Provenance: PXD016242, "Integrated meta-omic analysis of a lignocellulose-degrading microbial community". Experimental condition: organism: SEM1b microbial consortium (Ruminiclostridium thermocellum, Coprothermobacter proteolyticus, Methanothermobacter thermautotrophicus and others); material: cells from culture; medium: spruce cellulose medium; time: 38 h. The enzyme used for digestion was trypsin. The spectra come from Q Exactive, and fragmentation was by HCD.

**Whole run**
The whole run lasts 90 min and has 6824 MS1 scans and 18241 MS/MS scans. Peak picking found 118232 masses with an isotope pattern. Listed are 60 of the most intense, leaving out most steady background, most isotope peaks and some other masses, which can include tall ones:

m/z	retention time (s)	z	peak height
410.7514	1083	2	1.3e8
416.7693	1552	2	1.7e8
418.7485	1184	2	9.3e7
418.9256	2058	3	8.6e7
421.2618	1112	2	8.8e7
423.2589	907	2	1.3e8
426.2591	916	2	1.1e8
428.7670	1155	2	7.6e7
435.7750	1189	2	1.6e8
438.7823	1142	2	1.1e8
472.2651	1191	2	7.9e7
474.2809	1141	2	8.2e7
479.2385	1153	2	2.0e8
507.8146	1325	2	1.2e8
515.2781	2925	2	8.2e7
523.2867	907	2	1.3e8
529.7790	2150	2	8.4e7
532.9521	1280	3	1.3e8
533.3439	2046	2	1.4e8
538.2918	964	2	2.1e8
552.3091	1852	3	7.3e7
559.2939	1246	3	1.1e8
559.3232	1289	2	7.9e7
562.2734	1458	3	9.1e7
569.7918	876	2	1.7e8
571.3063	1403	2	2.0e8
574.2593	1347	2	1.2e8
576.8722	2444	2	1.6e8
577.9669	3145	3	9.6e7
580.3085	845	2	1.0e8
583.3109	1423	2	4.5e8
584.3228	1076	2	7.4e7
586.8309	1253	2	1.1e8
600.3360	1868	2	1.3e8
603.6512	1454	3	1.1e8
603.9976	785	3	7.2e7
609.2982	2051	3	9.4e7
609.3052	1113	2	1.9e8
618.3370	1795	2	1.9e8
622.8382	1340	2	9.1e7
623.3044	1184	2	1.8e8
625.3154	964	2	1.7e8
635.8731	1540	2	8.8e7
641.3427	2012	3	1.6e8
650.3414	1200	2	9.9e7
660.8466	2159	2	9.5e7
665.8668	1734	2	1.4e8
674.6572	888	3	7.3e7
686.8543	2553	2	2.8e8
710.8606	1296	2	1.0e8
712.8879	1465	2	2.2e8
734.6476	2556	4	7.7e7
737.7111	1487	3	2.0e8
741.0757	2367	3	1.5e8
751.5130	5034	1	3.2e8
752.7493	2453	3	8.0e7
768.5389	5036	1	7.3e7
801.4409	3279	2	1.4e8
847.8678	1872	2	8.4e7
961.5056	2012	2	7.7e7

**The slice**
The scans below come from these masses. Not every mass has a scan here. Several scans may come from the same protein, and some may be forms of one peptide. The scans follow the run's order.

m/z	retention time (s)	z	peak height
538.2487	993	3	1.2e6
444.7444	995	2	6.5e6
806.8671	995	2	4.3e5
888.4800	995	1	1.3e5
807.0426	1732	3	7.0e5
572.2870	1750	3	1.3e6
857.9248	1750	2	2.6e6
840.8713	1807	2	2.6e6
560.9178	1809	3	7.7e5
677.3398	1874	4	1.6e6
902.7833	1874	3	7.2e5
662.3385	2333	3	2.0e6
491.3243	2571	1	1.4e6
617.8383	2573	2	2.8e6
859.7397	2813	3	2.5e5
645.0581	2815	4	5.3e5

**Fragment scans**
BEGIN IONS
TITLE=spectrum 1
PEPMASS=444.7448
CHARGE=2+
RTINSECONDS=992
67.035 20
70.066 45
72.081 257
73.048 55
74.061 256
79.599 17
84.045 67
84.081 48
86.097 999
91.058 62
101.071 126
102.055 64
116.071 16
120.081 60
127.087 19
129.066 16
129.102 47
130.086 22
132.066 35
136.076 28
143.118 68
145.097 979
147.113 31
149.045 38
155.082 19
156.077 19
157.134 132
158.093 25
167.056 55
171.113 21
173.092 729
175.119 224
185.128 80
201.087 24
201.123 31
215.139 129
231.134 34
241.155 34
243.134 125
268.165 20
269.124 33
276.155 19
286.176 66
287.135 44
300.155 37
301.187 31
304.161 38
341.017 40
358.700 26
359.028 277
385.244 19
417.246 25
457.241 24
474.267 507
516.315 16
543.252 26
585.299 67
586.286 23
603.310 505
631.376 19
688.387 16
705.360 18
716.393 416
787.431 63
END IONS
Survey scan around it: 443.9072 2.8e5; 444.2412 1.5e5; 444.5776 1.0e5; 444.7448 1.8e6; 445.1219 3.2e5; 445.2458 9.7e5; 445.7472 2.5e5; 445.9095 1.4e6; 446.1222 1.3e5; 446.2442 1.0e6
Labelled peaks:
ion	m/z
y_1	175.119
y_2	304.161
y_3	417.246
y_4	474.267
y_5	603.310
y_6	716.393
y_6(2+)	358.700
y_7	787.431
b_2	173.092
b_3	286.176
y_1-NH3	158.093
y_2-NH3	287.135
y_4-NH3	457.241
y_5-H2O	585.299
y_5-NH3	586.286
b_2-H2O	155.082
b_3-H2O	268.165
a_1	74.061
a_2	145.097
internal GI-CO	143.118
internal AL-CO	157.134
internal GI	171.113
internal AL	185.128
internal LE-CO	215.139
internal LE	243.134
internal LEG	300.155
immonium E-H2O	84.045
immonium L/I	86.097
immonium E	102.055
Candidates: {"TALEGIER": "99%"}
From: Iron-containing alcohol dehydrogenase (Cthe_0101, A3DBL3, Acetivibrio thermocellus)

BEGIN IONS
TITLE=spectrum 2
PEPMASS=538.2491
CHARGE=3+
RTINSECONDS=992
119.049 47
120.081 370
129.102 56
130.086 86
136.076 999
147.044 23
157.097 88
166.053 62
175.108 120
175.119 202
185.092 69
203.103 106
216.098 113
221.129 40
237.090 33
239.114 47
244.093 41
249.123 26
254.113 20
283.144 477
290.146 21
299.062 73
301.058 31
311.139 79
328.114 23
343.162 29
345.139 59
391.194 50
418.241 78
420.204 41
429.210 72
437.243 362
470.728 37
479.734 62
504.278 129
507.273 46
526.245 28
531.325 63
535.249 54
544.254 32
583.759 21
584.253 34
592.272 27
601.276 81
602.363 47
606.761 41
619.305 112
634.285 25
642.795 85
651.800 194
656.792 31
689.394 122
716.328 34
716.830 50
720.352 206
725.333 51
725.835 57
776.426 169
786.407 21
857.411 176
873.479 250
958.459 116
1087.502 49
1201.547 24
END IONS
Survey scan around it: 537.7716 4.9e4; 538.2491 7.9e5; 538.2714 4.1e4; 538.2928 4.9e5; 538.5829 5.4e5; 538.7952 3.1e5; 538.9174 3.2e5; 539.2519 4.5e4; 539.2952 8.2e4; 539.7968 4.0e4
Labelled peaks:
ion	m/z
y_1	175.119
y_2	290.146
y_3	391.194
y_4	504.278
y_5	619.305
y_6	720.352
y_7	857.411
y_7(2+)	429.210
y_8	958.459
y_8(2+)	479.734
y_9	1087.502
y_9(2+)	544.254
y_10	1201.547
y_10(2+)	601.276
y_11(2+)	651.800
y_12(2+)	725.333
b_2	311.139
y_7-H2O(2+)	420.204
y_8-H2O(2+)	470.728
y_9-H2O(2+)	535.249
y_10-H2O(2+)	592.272
y_11-H2O(2+)	642.795
y_12-H2O(2+)	716.328
a_2	283.144
internal TN	216.098
internal FT-CO	221.129
internal TH	239.114
internal NE	244.093
internal FT	249.123
internal TNE	345.139
immonium F	120.081
immonium Y	136.076
y_12-H2O(2+) iso1	716.830
y_12(2+) iso1	725.835
Candidates: {"YFTNETHTDLTDR": "99%"}
From: Iron-containing alcohol dehydrogenase (Cthe_0101, A3DBL3, Acetivibrio thermocellus)

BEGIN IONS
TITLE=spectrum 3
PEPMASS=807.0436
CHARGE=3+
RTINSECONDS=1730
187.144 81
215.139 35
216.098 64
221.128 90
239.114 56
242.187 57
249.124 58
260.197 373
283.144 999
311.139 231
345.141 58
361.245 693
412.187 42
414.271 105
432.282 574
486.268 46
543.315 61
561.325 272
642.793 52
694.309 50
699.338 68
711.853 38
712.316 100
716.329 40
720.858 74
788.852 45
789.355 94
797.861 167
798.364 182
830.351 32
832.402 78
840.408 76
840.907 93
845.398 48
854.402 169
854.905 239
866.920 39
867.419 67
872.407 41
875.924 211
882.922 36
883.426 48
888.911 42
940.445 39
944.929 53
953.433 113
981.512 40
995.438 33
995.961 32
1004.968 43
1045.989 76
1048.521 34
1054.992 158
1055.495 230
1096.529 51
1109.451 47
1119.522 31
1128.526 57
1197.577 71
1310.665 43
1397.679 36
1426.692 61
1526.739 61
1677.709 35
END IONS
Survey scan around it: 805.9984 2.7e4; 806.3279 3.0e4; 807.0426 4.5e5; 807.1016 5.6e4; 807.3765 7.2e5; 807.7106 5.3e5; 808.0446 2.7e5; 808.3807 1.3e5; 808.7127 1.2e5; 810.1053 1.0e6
Relative to scan 2, the neutral mass is about 806.38 Da heavier. Shared peaks include that scan's b_2. Shifted by that mass: that scan's y_1 to 981.512 (y_8 here), y_2 to 1096.529 (y_9 here), y_3 to 1197.577 (y_10 here), y_4 to 1310.665 (y_11 here), y_6 to 1526.739 (y_13 here).
Labelled peaks:
ion	m/z
y_2	260.197
y_3	361.245
y_4	432.282
y_5	561.325
y_6	712.316
y_8	981.512
y_9	1096.529
y_10	1197.577
y_11	1310.665
y_13	1526.739
y_14(2+)	832.402
y_15(2+)	882.922
y_18(2+)	1054.992
y_19(2+)	1128.526
b_2	311.139
b_3	412.187
b_9	1109.451
b_13(2+)	797.861
b_14(2+)	854.402
y_2-H2O	242.187
y_4-H2O	414.271
y_5-H2O	543.315
y_6-H2O	694.309
y_17-NH3(2+)	995.961
y_18-H2O(2+)	1045.989
y_19-H2O(2+)	1119.522
b_13-H2O(2+)	788.852
b_13-NH3(2+)	789.355
b_14-H2O(2+)	845.398
a_2	283.144
internal LT-CO	187.144
internal LT	215.139
internal TN	216.098
internal FT-CO	221.128
internal TH	239.114
internal FT	249.124
internal TNE	345.141
internal LTDR	486.268
b_13(2+) iso1	798.364
b_14(2+) iso1	854.905
y_15(2+) iso1	883.426
y_18(2+) iso1	1055.495
Candidates: {"YFTNETHTDLTDRLC[+47.9847]EATLK": "90%"}
From: Iron-containing alcohol dehydrogenase (Cthe_0101, A3DBL3, Acetivibrio thermocellus)

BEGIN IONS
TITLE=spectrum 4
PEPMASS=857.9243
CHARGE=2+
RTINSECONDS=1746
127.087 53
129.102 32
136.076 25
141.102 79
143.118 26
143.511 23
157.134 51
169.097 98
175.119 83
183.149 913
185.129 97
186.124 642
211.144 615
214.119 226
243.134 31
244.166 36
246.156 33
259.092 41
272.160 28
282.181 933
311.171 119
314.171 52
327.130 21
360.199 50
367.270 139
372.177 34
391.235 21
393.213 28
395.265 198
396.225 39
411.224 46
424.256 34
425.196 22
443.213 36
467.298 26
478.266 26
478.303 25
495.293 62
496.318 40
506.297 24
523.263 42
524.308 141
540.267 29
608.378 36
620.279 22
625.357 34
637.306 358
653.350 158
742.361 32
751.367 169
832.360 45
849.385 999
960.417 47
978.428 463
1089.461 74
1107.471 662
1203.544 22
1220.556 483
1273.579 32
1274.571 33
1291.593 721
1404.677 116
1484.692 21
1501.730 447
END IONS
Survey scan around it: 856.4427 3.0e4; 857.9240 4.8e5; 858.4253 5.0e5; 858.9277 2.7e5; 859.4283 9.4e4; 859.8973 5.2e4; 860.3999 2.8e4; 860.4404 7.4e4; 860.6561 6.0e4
Labelled peaks:
ion	m/z
y_1	175.119
y_2	246.156
y_3	360.199
y_4	523.263
y_5	637.306
y_7	849.385
y_7(2+)	425.196
y_8	978.428
y_9	1107.471
y_10	1220.556
y_11	1291.593
y_12	1404.677
y_13	1501.730
y_13(2+)	751.367
b_2	214.119
b_3	311.171
b_4	424.256
b_5	495.293
b_6	608.378
y_5-NH3	620.279
y_7-NH3	832.360
y_8-H2O	960.417
y_9-H2O	1089.461
y_11-H2O	1273.579
y_11-NH3	1274.571
y_13-NH3	1484.692
y_13-H2O(2+)	742.361
b_5-NH3	478.266
a_2	186.124
a_5	467.298
internal IA-CO	157.134
internal PI-CO	183.149
internal IA	185.129
internal PI	211.144
internal LE	243.134
internal EE	259.092
internal PIA	282.181
internal ALE	314.171
internal PDN	327.130
internal LEE	372.177
internal PIAL	395.265
internal ALEE	443.213
internal PIALE	524.308
internal PIALEE	653.350
immonium Y	136.076
Candidates: {"NVPIALEEPDNYNAR": "99%"}
From: Iron-containing alcohol dehydrogenase (Cthe_0101, A3DBL3, Acetivibrio thermocellus)

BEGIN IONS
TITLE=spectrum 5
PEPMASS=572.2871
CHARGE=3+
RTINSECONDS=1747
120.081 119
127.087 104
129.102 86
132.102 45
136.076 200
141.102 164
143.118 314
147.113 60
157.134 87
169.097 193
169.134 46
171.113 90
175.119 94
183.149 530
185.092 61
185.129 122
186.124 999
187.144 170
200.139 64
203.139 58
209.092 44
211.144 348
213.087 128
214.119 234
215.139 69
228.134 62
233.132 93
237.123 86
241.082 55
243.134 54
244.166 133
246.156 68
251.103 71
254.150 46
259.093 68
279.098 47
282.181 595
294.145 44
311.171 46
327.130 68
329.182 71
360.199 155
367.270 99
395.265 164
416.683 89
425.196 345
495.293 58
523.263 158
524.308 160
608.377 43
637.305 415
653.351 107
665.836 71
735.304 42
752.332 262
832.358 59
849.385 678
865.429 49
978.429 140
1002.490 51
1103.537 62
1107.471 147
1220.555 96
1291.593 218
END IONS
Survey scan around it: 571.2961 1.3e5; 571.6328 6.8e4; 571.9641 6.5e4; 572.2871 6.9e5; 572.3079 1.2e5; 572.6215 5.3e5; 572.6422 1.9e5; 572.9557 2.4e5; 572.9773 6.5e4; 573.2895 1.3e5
Same neutral mass as scan 4, at another charge and at about the same time. Recurring here: that scan's y_4, y_5, y_7, y_7(2+), y_8, y_9, y_10 and y_11.
Labelled peaks:
ion	m/z
y_1	175.119
y_2	246.156
y_3	360.199
y_4	523.263
y_5	637.305
y_6	752.332
y_7	849.385
y_7(2+)	425.196
y_8	978.429
y_9	1107.471
y_10	1220.555
y_11	1291.593
b_2	214.119
b_3	311.171
b_5	495.293
b_6	608.377
y_6-NH3	735.304
y_7-NH3	832.358
y_7-NH3(2+)	416.683
b_3-NH3	294.145
a_2	186.124
internal IA-CO	157.134
internal PI-CO	183.149
internal PD-CO	185.092
internal IA	185.129
internal PI	211.144
internal PD	213.087
internal LE-CO	215.139
internal EE-H2O	241.082
internal LE	243.134
internal EE	259.093
internal PIA	282.181
internal PDN	327.130
internal PIAL	395.265
internal PIALE	524.308
internal PIALEE	653.351
immonium Y	136.076
Candidates: {"NVPIALEEPDNYNAR": "99%"}
From: Iron-containing alcohol dehydrogenase (Cthe_0101, A3DBL3, Acetivibrio thermocellus)

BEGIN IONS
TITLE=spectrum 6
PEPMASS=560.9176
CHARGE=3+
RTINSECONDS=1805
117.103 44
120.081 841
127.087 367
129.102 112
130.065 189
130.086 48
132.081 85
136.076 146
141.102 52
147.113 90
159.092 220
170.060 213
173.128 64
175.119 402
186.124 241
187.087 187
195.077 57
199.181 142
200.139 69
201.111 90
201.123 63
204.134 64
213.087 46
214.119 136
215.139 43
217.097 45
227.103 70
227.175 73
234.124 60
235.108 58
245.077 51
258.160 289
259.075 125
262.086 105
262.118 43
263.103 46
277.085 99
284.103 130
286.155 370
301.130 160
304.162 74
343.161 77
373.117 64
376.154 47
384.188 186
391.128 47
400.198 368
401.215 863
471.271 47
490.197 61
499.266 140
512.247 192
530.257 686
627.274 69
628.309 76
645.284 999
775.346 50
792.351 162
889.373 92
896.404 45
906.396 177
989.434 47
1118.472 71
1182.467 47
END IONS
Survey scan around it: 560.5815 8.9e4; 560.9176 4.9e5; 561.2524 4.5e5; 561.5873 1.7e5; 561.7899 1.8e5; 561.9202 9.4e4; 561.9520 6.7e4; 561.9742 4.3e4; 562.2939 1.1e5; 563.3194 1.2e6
Labelled peaks:
ion	m/z
y_1	175.119
y_2	304.162
y_3	401.215
y_3(2+)	201.111
y_4	530.257
y_5	645.284
y_6	792.351
y_7	906.396
y_9	1182.467
b_2	286.155
b_3	400.198
b_4	499.266
b_5	628.309
b_6	775.346
y_3-NH3	384.188
y_4-H2O	512.247
y_5-H2O	627.274
y_8-CH4SO	989.434
y_9-CH4SO	1118.472
a_2	258.160
a_4	471.271
internal NV-CO	186.124
internal NV	214.119
internal EP	227.103
internal NF-CO	234.124
internal FD-CO	235.108
internal DE	245.077
internal EM[+15.9949]-H2O	259.075
internal M[+15.9949]N	262.086
internal NF	262.118
internal FD	263.103
internal EM[+15.9949]	277.085
internal WN	301.130
internal NVE	343.161
internal EM[+15.9949]N-H2O	373.117
internal VEM[+15.9949]	376.154
internal EM[+15.9949]N	391.128
internal NVEM[+15.9949]	490.197
immonium F	120.081
immonium W	159.092
Candidates: {"VWNVEM[+15.9949]NFDEPER": "99%"}
From: Iron-containing alcohol dehydrogenase (Cthe_0101, A3DBL3, Acetivibrio thermocellus)

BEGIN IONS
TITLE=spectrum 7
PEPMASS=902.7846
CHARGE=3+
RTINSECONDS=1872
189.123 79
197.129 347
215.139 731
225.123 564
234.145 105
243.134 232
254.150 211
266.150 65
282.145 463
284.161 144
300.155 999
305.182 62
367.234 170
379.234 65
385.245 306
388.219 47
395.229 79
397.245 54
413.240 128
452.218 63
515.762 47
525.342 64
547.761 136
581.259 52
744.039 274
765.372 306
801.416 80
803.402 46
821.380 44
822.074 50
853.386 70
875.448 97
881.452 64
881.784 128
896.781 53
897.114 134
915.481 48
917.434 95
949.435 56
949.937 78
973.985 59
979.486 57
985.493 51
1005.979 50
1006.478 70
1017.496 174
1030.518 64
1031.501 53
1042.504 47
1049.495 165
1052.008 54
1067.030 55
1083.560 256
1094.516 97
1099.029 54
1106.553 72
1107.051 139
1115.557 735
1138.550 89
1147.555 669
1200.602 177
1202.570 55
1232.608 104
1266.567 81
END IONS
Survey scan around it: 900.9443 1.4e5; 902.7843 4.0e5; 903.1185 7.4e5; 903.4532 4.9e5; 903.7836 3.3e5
Labelled peaks:
ion	m/z
y_2	234.145
y_3	305.182
y_4	452.218
y_5	581.259
y_8	979.486
y_9	1094.516
y_9(2+)	547.761
y_11	1266.567
y_16(2+)	949.435
y_17(2+)	1005.979
y_18(2+)	1049.495
y_19(2+)	1099.029
y_20(2+)	1147.555
y_22(2+)	1232.608
y_22(3+)	822.074
b_2	243.134
b_3	300.155
b_4	413.240
y_4-CH4SO	388.219
y_9-CH4SO	1030.518
y_9-CH4SO(2+)	515.762
y_11-CH4SO	1202.570
y_16-CH4SO(2+)	917.434
y_17-CH4SO(2+)	973.985
y_18-CH4SO(2+)	1017.496
y_19-CH4SO(2+)	1067.030
y_20-CH4SO(2+)	1115.557
y_20-H2O(2+)	1138.550
y_22-CH4SO(2+)	1200.602
b_2-H2O	225.123
b_3-H2O	282.145
b_4-H2O	395.229
a_2	215.139
a_4	385.245
precursor-CH4SO(3+)	881.452
precursor-H2O(3+)	896.781
precursor-NH3(3+)	897.114
internal PV	197.129
internal PVS-H2O	266.150
internal PVS	284.161
internal GLPV	367.234
internal LPVS	397.245
internal PVSLK	525.342
precursor-CH4SO(3+) iso1	881.784
y_16(2+) iso1	949.937
y_17(2+) iso1	1006.478
Candidates: {"EIGLPVSLKEM[+15.9949]NIGDDRLEEM[+15.9949]ASK": "99%"}
From: Iron-containing alcohol dehydrogenase (Cthe_0101, A3DBL3, Acetivibrio thermocellus)

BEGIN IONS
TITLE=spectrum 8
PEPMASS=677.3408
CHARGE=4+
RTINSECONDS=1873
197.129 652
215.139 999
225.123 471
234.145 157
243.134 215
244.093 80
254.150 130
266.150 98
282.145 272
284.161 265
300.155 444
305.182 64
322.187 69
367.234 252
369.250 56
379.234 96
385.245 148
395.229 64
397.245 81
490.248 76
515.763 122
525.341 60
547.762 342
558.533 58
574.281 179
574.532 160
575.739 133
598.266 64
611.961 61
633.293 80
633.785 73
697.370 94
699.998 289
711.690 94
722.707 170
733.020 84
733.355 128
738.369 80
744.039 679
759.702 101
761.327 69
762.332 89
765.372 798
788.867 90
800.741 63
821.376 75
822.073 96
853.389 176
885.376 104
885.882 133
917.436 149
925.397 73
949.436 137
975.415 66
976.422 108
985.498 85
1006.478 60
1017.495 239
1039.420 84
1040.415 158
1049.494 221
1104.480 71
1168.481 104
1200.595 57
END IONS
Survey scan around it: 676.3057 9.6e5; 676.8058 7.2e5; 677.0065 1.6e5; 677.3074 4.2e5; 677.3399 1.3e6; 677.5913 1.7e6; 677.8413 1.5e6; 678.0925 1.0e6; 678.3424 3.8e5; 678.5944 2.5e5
Same neutral mass as scan 7, at another charge and at about the same time. Shared peaks include that scan's b_2, b_3, y_2, y_3, y_9(2+), y_16(2+), y_18(2+) and y_22(3+).
Labelled peaks:
ion	m/z
y_2	234.145
y_3	305.182
y_8(2+)	490.248
y_9(2+)	547.762
y_11(2+)	633.785
y_16(2+)	949.436
y_16(3+)	633.293
y_18(2+)	1049.494
y_18(3+)	699.998
y_19(3+)	733.020
y_20(3+)	765.372
y_22(3+)	822.073
b_2	243.134
b_3	300.155
y_9-CH4SO(2+)	515.763
y_16-CH4SO(2+)	917.436
y_18-CH4SO(2+)	1017.495
b_2-H2O	225.123
b_3-H2O	282.145
b_4-H2O	395.229
a_2	215.139
internal PV	197.129
internal PVS-H2O	266.150
internal PVS	284.161
internal GLPV	367.234
internal LPVS	397.245
internal PVSLK	525.341
y_19(3+) iso1	733.355
Candidates: {"EIGLPVSLKEM[+15.9949]NIGDDRLEEM[+15.9949]ASK": "99%"}
From: Iron-containing alcohol dehydrogenase (Cthe_0101, A3DBL3, Acetivibrio thermocellus)

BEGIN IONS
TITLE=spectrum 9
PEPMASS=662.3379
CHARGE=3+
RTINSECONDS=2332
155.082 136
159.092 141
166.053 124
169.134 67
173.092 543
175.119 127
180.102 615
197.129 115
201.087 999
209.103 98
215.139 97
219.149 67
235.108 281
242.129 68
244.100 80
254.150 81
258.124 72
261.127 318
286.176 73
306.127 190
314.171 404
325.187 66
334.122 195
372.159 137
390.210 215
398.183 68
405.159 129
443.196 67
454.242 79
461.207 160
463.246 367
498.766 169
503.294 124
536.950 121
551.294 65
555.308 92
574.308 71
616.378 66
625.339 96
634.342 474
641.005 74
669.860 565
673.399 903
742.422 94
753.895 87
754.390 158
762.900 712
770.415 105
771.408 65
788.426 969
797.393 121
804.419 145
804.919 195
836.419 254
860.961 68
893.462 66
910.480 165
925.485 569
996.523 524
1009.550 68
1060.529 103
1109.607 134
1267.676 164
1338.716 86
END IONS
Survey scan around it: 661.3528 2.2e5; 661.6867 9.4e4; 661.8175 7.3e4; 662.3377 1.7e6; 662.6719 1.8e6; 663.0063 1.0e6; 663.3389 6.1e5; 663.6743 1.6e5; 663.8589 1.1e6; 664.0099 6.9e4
Labelled peaks:
ion	m/z
y_1	175.119
y_4	390.210
y_5	503.294
y_6	616.378
y_7	673.399
y_8	788.426
y_9	925.485
y_9(2+)	463.246
y_10	996.523
y_10(2+)	498.766
y_11	1109.607
y_11(2+)	555.308
y_13	1267.676
y_13(2+)	634.342
y_14	1338.716
y_14(2+)	669.860
y_15(2+)	762.900
y_16(2+)	836.419
b_2	201.087
b_3	314.171
b_4	461.207
y_8-H2O	770.415
y_9-H2O(2+)	454.242
y_13-H2O(2+)	625.339
y_15-H2O(2+)	753.895
y_15-NH3(2+)	754.390
y_16-CH4SO(2+)	804.419
b_4-H2O	443.196
a_2	173.092
a_3	286.176
precursor-CH4SO(3+)	641.005
internal TI-H2O	197.129
internal AH	209.103
internal TI	215.139
internal WA	258.124
internal IM[+15.9949]	261.127
internal M[+15.9949]W-CO	306.127
internal M[+15.9949]W	334.122
internal M[+15.9949]WA	405.159
immonium W	159.092
y_16-CH4SO(2+) iso1	804.919
Candidates: {"AEIM[+15.9949]WAGTIAHN[+0.9840]GLLGTGR": "99%"}
From: Iron-containing alcohol dehydrogenase (Cthe_0101, A3DBL3, Acetivibrio thermocellus)

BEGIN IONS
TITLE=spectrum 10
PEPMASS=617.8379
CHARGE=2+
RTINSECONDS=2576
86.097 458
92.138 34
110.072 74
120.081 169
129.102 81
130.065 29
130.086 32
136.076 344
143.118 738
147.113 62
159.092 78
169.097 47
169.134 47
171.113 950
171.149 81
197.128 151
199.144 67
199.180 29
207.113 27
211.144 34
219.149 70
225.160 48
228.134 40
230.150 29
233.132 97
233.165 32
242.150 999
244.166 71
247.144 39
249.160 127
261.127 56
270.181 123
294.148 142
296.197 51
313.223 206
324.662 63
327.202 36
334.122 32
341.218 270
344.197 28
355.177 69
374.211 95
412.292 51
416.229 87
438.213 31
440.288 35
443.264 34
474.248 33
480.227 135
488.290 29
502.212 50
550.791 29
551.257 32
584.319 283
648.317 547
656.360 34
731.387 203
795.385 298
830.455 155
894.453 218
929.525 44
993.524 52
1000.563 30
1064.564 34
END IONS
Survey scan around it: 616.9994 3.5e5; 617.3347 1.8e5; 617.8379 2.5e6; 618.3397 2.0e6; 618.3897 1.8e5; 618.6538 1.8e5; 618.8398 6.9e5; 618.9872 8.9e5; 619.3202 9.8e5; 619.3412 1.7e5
Labelled peaks:
ion	m/z
y_1	147.113
y_2	294.148
y_3	480.227
y_5	648.317
y_5(2+)	324.662
y_6	795.385
y_7	894.453
y_8	993.524
y_9	1064.564
b_2	171.113
b_3	242.150
b_4	341.218
b_5	440.288
y_1-H2O	129.102
y_1-NH3	130.086
y_2-CH4SO	230.150
y_3-CH4SO	416.229
y_5-CH4SO	584.319
y_6-CH4SO	731.387
y_7-CH4SO	830.455
y_8-CH4SO	929.525
y_9-CH4SO	1000.563
a_2	143.118
a_4	313.223
a_5	412.292
internal PA	169.097
internal VV-CO	171.149
internal VV	199.144
internal VF-CO	219.149
internal VF	247.144
internal AVV	270.181
internal WM[+15.9949]	334.122
internal VFP	344.197
internal PAW	355.177
internal VVFP	443.264
internal PAWM[+15.9949]	502.212
immonium L/I	86.097
immonium F	120.081
immonium W	159.092
Candidates: {"GLAVVFPAWM[+15.9949]K": "98%"}
From: Iron-containing alcohol dehydrogenase (Cthe_0101, A3DBL3, Acetivibrio thermocellus)

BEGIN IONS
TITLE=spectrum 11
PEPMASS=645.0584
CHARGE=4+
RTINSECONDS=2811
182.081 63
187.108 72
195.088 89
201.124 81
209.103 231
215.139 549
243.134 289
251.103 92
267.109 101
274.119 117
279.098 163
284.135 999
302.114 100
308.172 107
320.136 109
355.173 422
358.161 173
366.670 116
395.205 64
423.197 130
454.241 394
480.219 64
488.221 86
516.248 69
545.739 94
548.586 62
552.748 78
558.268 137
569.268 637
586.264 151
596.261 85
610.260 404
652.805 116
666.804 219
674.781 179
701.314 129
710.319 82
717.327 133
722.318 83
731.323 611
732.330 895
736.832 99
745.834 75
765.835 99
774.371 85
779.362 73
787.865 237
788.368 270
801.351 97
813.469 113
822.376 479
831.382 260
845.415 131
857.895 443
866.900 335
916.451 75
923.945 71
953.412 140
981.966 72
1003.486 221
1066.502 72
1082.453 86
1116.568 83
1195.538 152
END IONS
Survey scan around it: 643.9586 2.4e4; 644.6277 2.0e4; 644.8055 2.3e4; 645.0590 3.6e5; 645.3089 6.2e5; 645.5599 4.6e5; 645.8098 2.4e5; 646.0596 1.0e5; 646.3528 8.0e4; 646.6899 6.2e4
Labelled peaks:
ion	m/z
y_3	284.135
y_4	355.173
y_5	454.241
y_6	569.268
y_7	732.330
y_7(2+)	366.670
y_8	845.415
y_9	916.451
y_10	1003.486
y_11	1116.568
y_18(2+)	981.966
b_2	243.134
b_3	358.161
b_8	953.412
b_9	1066.502
b_10	1195.538
b_11(2+)	666.804
b_12(2+)	731.323
b_13(2+)	787.865
b_14(2+)	831.382
b_15(2+)	866.900
b_12-H2O(2+)	722.318
b_14-H2O(2+)	822.376
b_15-H2O(2+)	857.895
a_2	215.139
internal HG	195.088
internal IS	201.124
internal AH	209.103
internal YD-CO	251.103
internal EH	267.109
internal DW-CO	274.119
internal YD	279.098
internal DW	302.114
internal VAH	308.172
internal DVAH	423.197
b_13(2+) iso1	788.368
Candidates: {"IEDWASHNIEHEISAIYDVAHGA": "99%"}
From: Iron-containing alcohol dehydrogenase (Cthe_0101, A3DBL3, Acetivibrio thermocellus)

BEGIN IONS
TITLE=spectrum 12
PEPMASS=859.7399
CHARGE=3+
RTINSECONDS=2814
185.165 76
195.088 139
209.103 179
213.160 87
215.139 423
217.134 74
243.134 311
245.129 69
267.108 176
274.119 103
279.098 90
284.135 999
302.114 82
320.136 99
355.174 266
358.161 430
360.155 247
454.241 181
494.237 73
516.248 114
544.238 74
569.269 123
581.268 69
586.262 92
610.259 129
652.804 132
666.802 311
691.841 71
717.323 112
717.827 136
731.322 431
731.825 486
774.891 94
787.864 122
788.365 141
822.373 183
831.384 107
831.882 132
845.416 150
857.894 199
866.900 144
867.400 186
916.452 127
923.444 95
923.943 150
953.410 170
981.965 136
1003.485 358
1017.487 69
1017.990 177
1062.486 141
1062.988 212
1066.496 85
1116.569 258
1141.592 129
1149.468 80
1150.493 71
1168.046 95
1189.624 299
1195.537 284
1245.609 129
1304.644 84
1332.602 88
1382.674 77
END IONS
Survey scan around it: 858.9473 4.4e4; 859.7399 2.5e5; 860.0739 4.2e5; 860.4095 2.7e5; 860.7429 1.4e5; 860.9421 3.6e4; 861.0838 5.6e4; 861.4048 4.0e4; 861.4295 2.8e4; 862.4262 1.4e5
Same neutral mass as scan 11, at another charge and at about the same time. Shared peaks include scan 11's y_4, y_5, y_6, y_8, y_9, y_10, y_11 and y_18(2+).
Labelled peaks:
ion	m/z
y_3	284.135
y_4	355.174
y_5	454.241
y_6	569.269
y_8	845.416
y_9	916.452
y_10	1003.485
y_11	1116.569
y_12	1245.609
y_13	1382.674
y_13(2+)	691.841
y_18(2+)	981.965
y_19(2+)	1017.487
y_21(2+)	1168.046
b_2	243.134
b_3	358.161
b_4	544.238
b_8	953.410
b_9	1066.496
b_10	1195.537
b_11	1332.602
b_11(2+)	666.802
b_12(2+)	731.322
b_13(2+)	787.864
b_14(2+)	831.384
b_15(2+)	866.900
b_16(2+)	923.444
b_18(2+)	1062.486
b_14-H2O(2+)	822.373
b_15-H2O(2+)	857.894
a_2	215.139
a_4	516.248
internal HG	195.088
internal AH	209.103
internal EH	267.108
internal DW-CO	274.119
internal YD	279.098
internal DW	302.114
internal HNIE	494.237
b_12(2+) iso1	731.825
b_13(2+) iso1	788.365
b_14(2+) iso1	831.882
b_15(2+) iso1	867.400
b_16(2+) iso1	923.943
b_18(2+) iso1	1062.988
Candidates: {"IEDWASHNIEHEISAIYDVAHGA": "99%"}
From: Iron-containing alcohol dehydrogenase (Cthe_0101, A3DBL3, Acetivibrio thermocellus)

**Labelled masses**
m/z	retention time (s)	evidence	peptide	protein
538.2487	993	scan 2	YFTNETHTDLTDR	Iron-containing alcohol dehydrogenase (A3DBL3)
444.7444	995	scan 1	TALEGIER	Iron-containing alcohol dehydrogenase (A3DBL3)
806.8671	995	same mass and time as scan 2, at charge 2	YFTNETHTDLTDR	Iron-containing alcohol dehydrogenase (A3DBL3)
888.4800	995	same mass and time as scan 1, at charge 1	TALEGIER	Iron-containing alcohol dehydrogenase (A3DBL3)
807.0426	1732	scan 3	YFTNETHTDLTDRLC[+47.9847]EATLK	Iron-containing alcohol dehydrogenase (A3DBL3)
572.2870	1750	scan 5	NVPIALEEPDNYNAR	Iron-containing alcohol dehydrogenase (A3DBL3)
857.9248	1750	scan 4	NVPIALEEPDNYNAR	Iron-containing alcohol dehydrogenase (A3DBL3)
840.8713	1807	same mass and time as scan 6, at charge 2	VWNVEM[+15.9949]NFDEPER	Iron-containing alcohol dehydrogenase (A3DBL3)
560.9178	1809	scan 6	VWNVEM[+15.9949]NFDEPER	Iron-containing alcohol dehydrogenase (A3DBL3)
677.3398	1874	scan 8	EIGLPVSLKEM[+15.9949]NIGDDRLEEM[+15.9949]ASK	Iron-containing alcohol dehydrogenase (A3DBL3)
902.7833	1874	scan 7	EIGLPVSLKEM[+15.9949]NIGDDRLEEM[+15.9949]ASK	Iron-containing alcohol dehydrogenase (A3DBL3)
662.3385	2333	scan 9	AEIM[+15.9949]WAGTIAHN[+0.9840]GLLGTGR	Iron-containing alcohol dehydrogenase (A3DBL3)
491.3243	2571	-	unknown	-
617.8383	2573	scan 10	GLAVVFPAWM[+15.9949]K	Iron-containing alcohol dehydrogenase (A3DBL3)
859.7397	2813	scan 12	IEDWASHNIEHEISAIYDVAHGA	Iron-containing alcohol dehydrogenase (A3DBL3)
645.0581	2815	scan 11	IEDWASHNIEHEISAIYDVAHGA	Iron-containing alcohol dehydrogenase (A3DBL3)

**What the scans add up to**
- Scans 1, 2, 3, 4, 5, 6, 7, 8, 9, 10, 11 and 12: 9 peptides of Iron-containing alcohol dehydrogenase (Cthe_0101, A3DBL3, Acetivibrio thermocellus). These scans cover residues 203-222, 227-294, 311-331 and 338-361 of its 389 residues.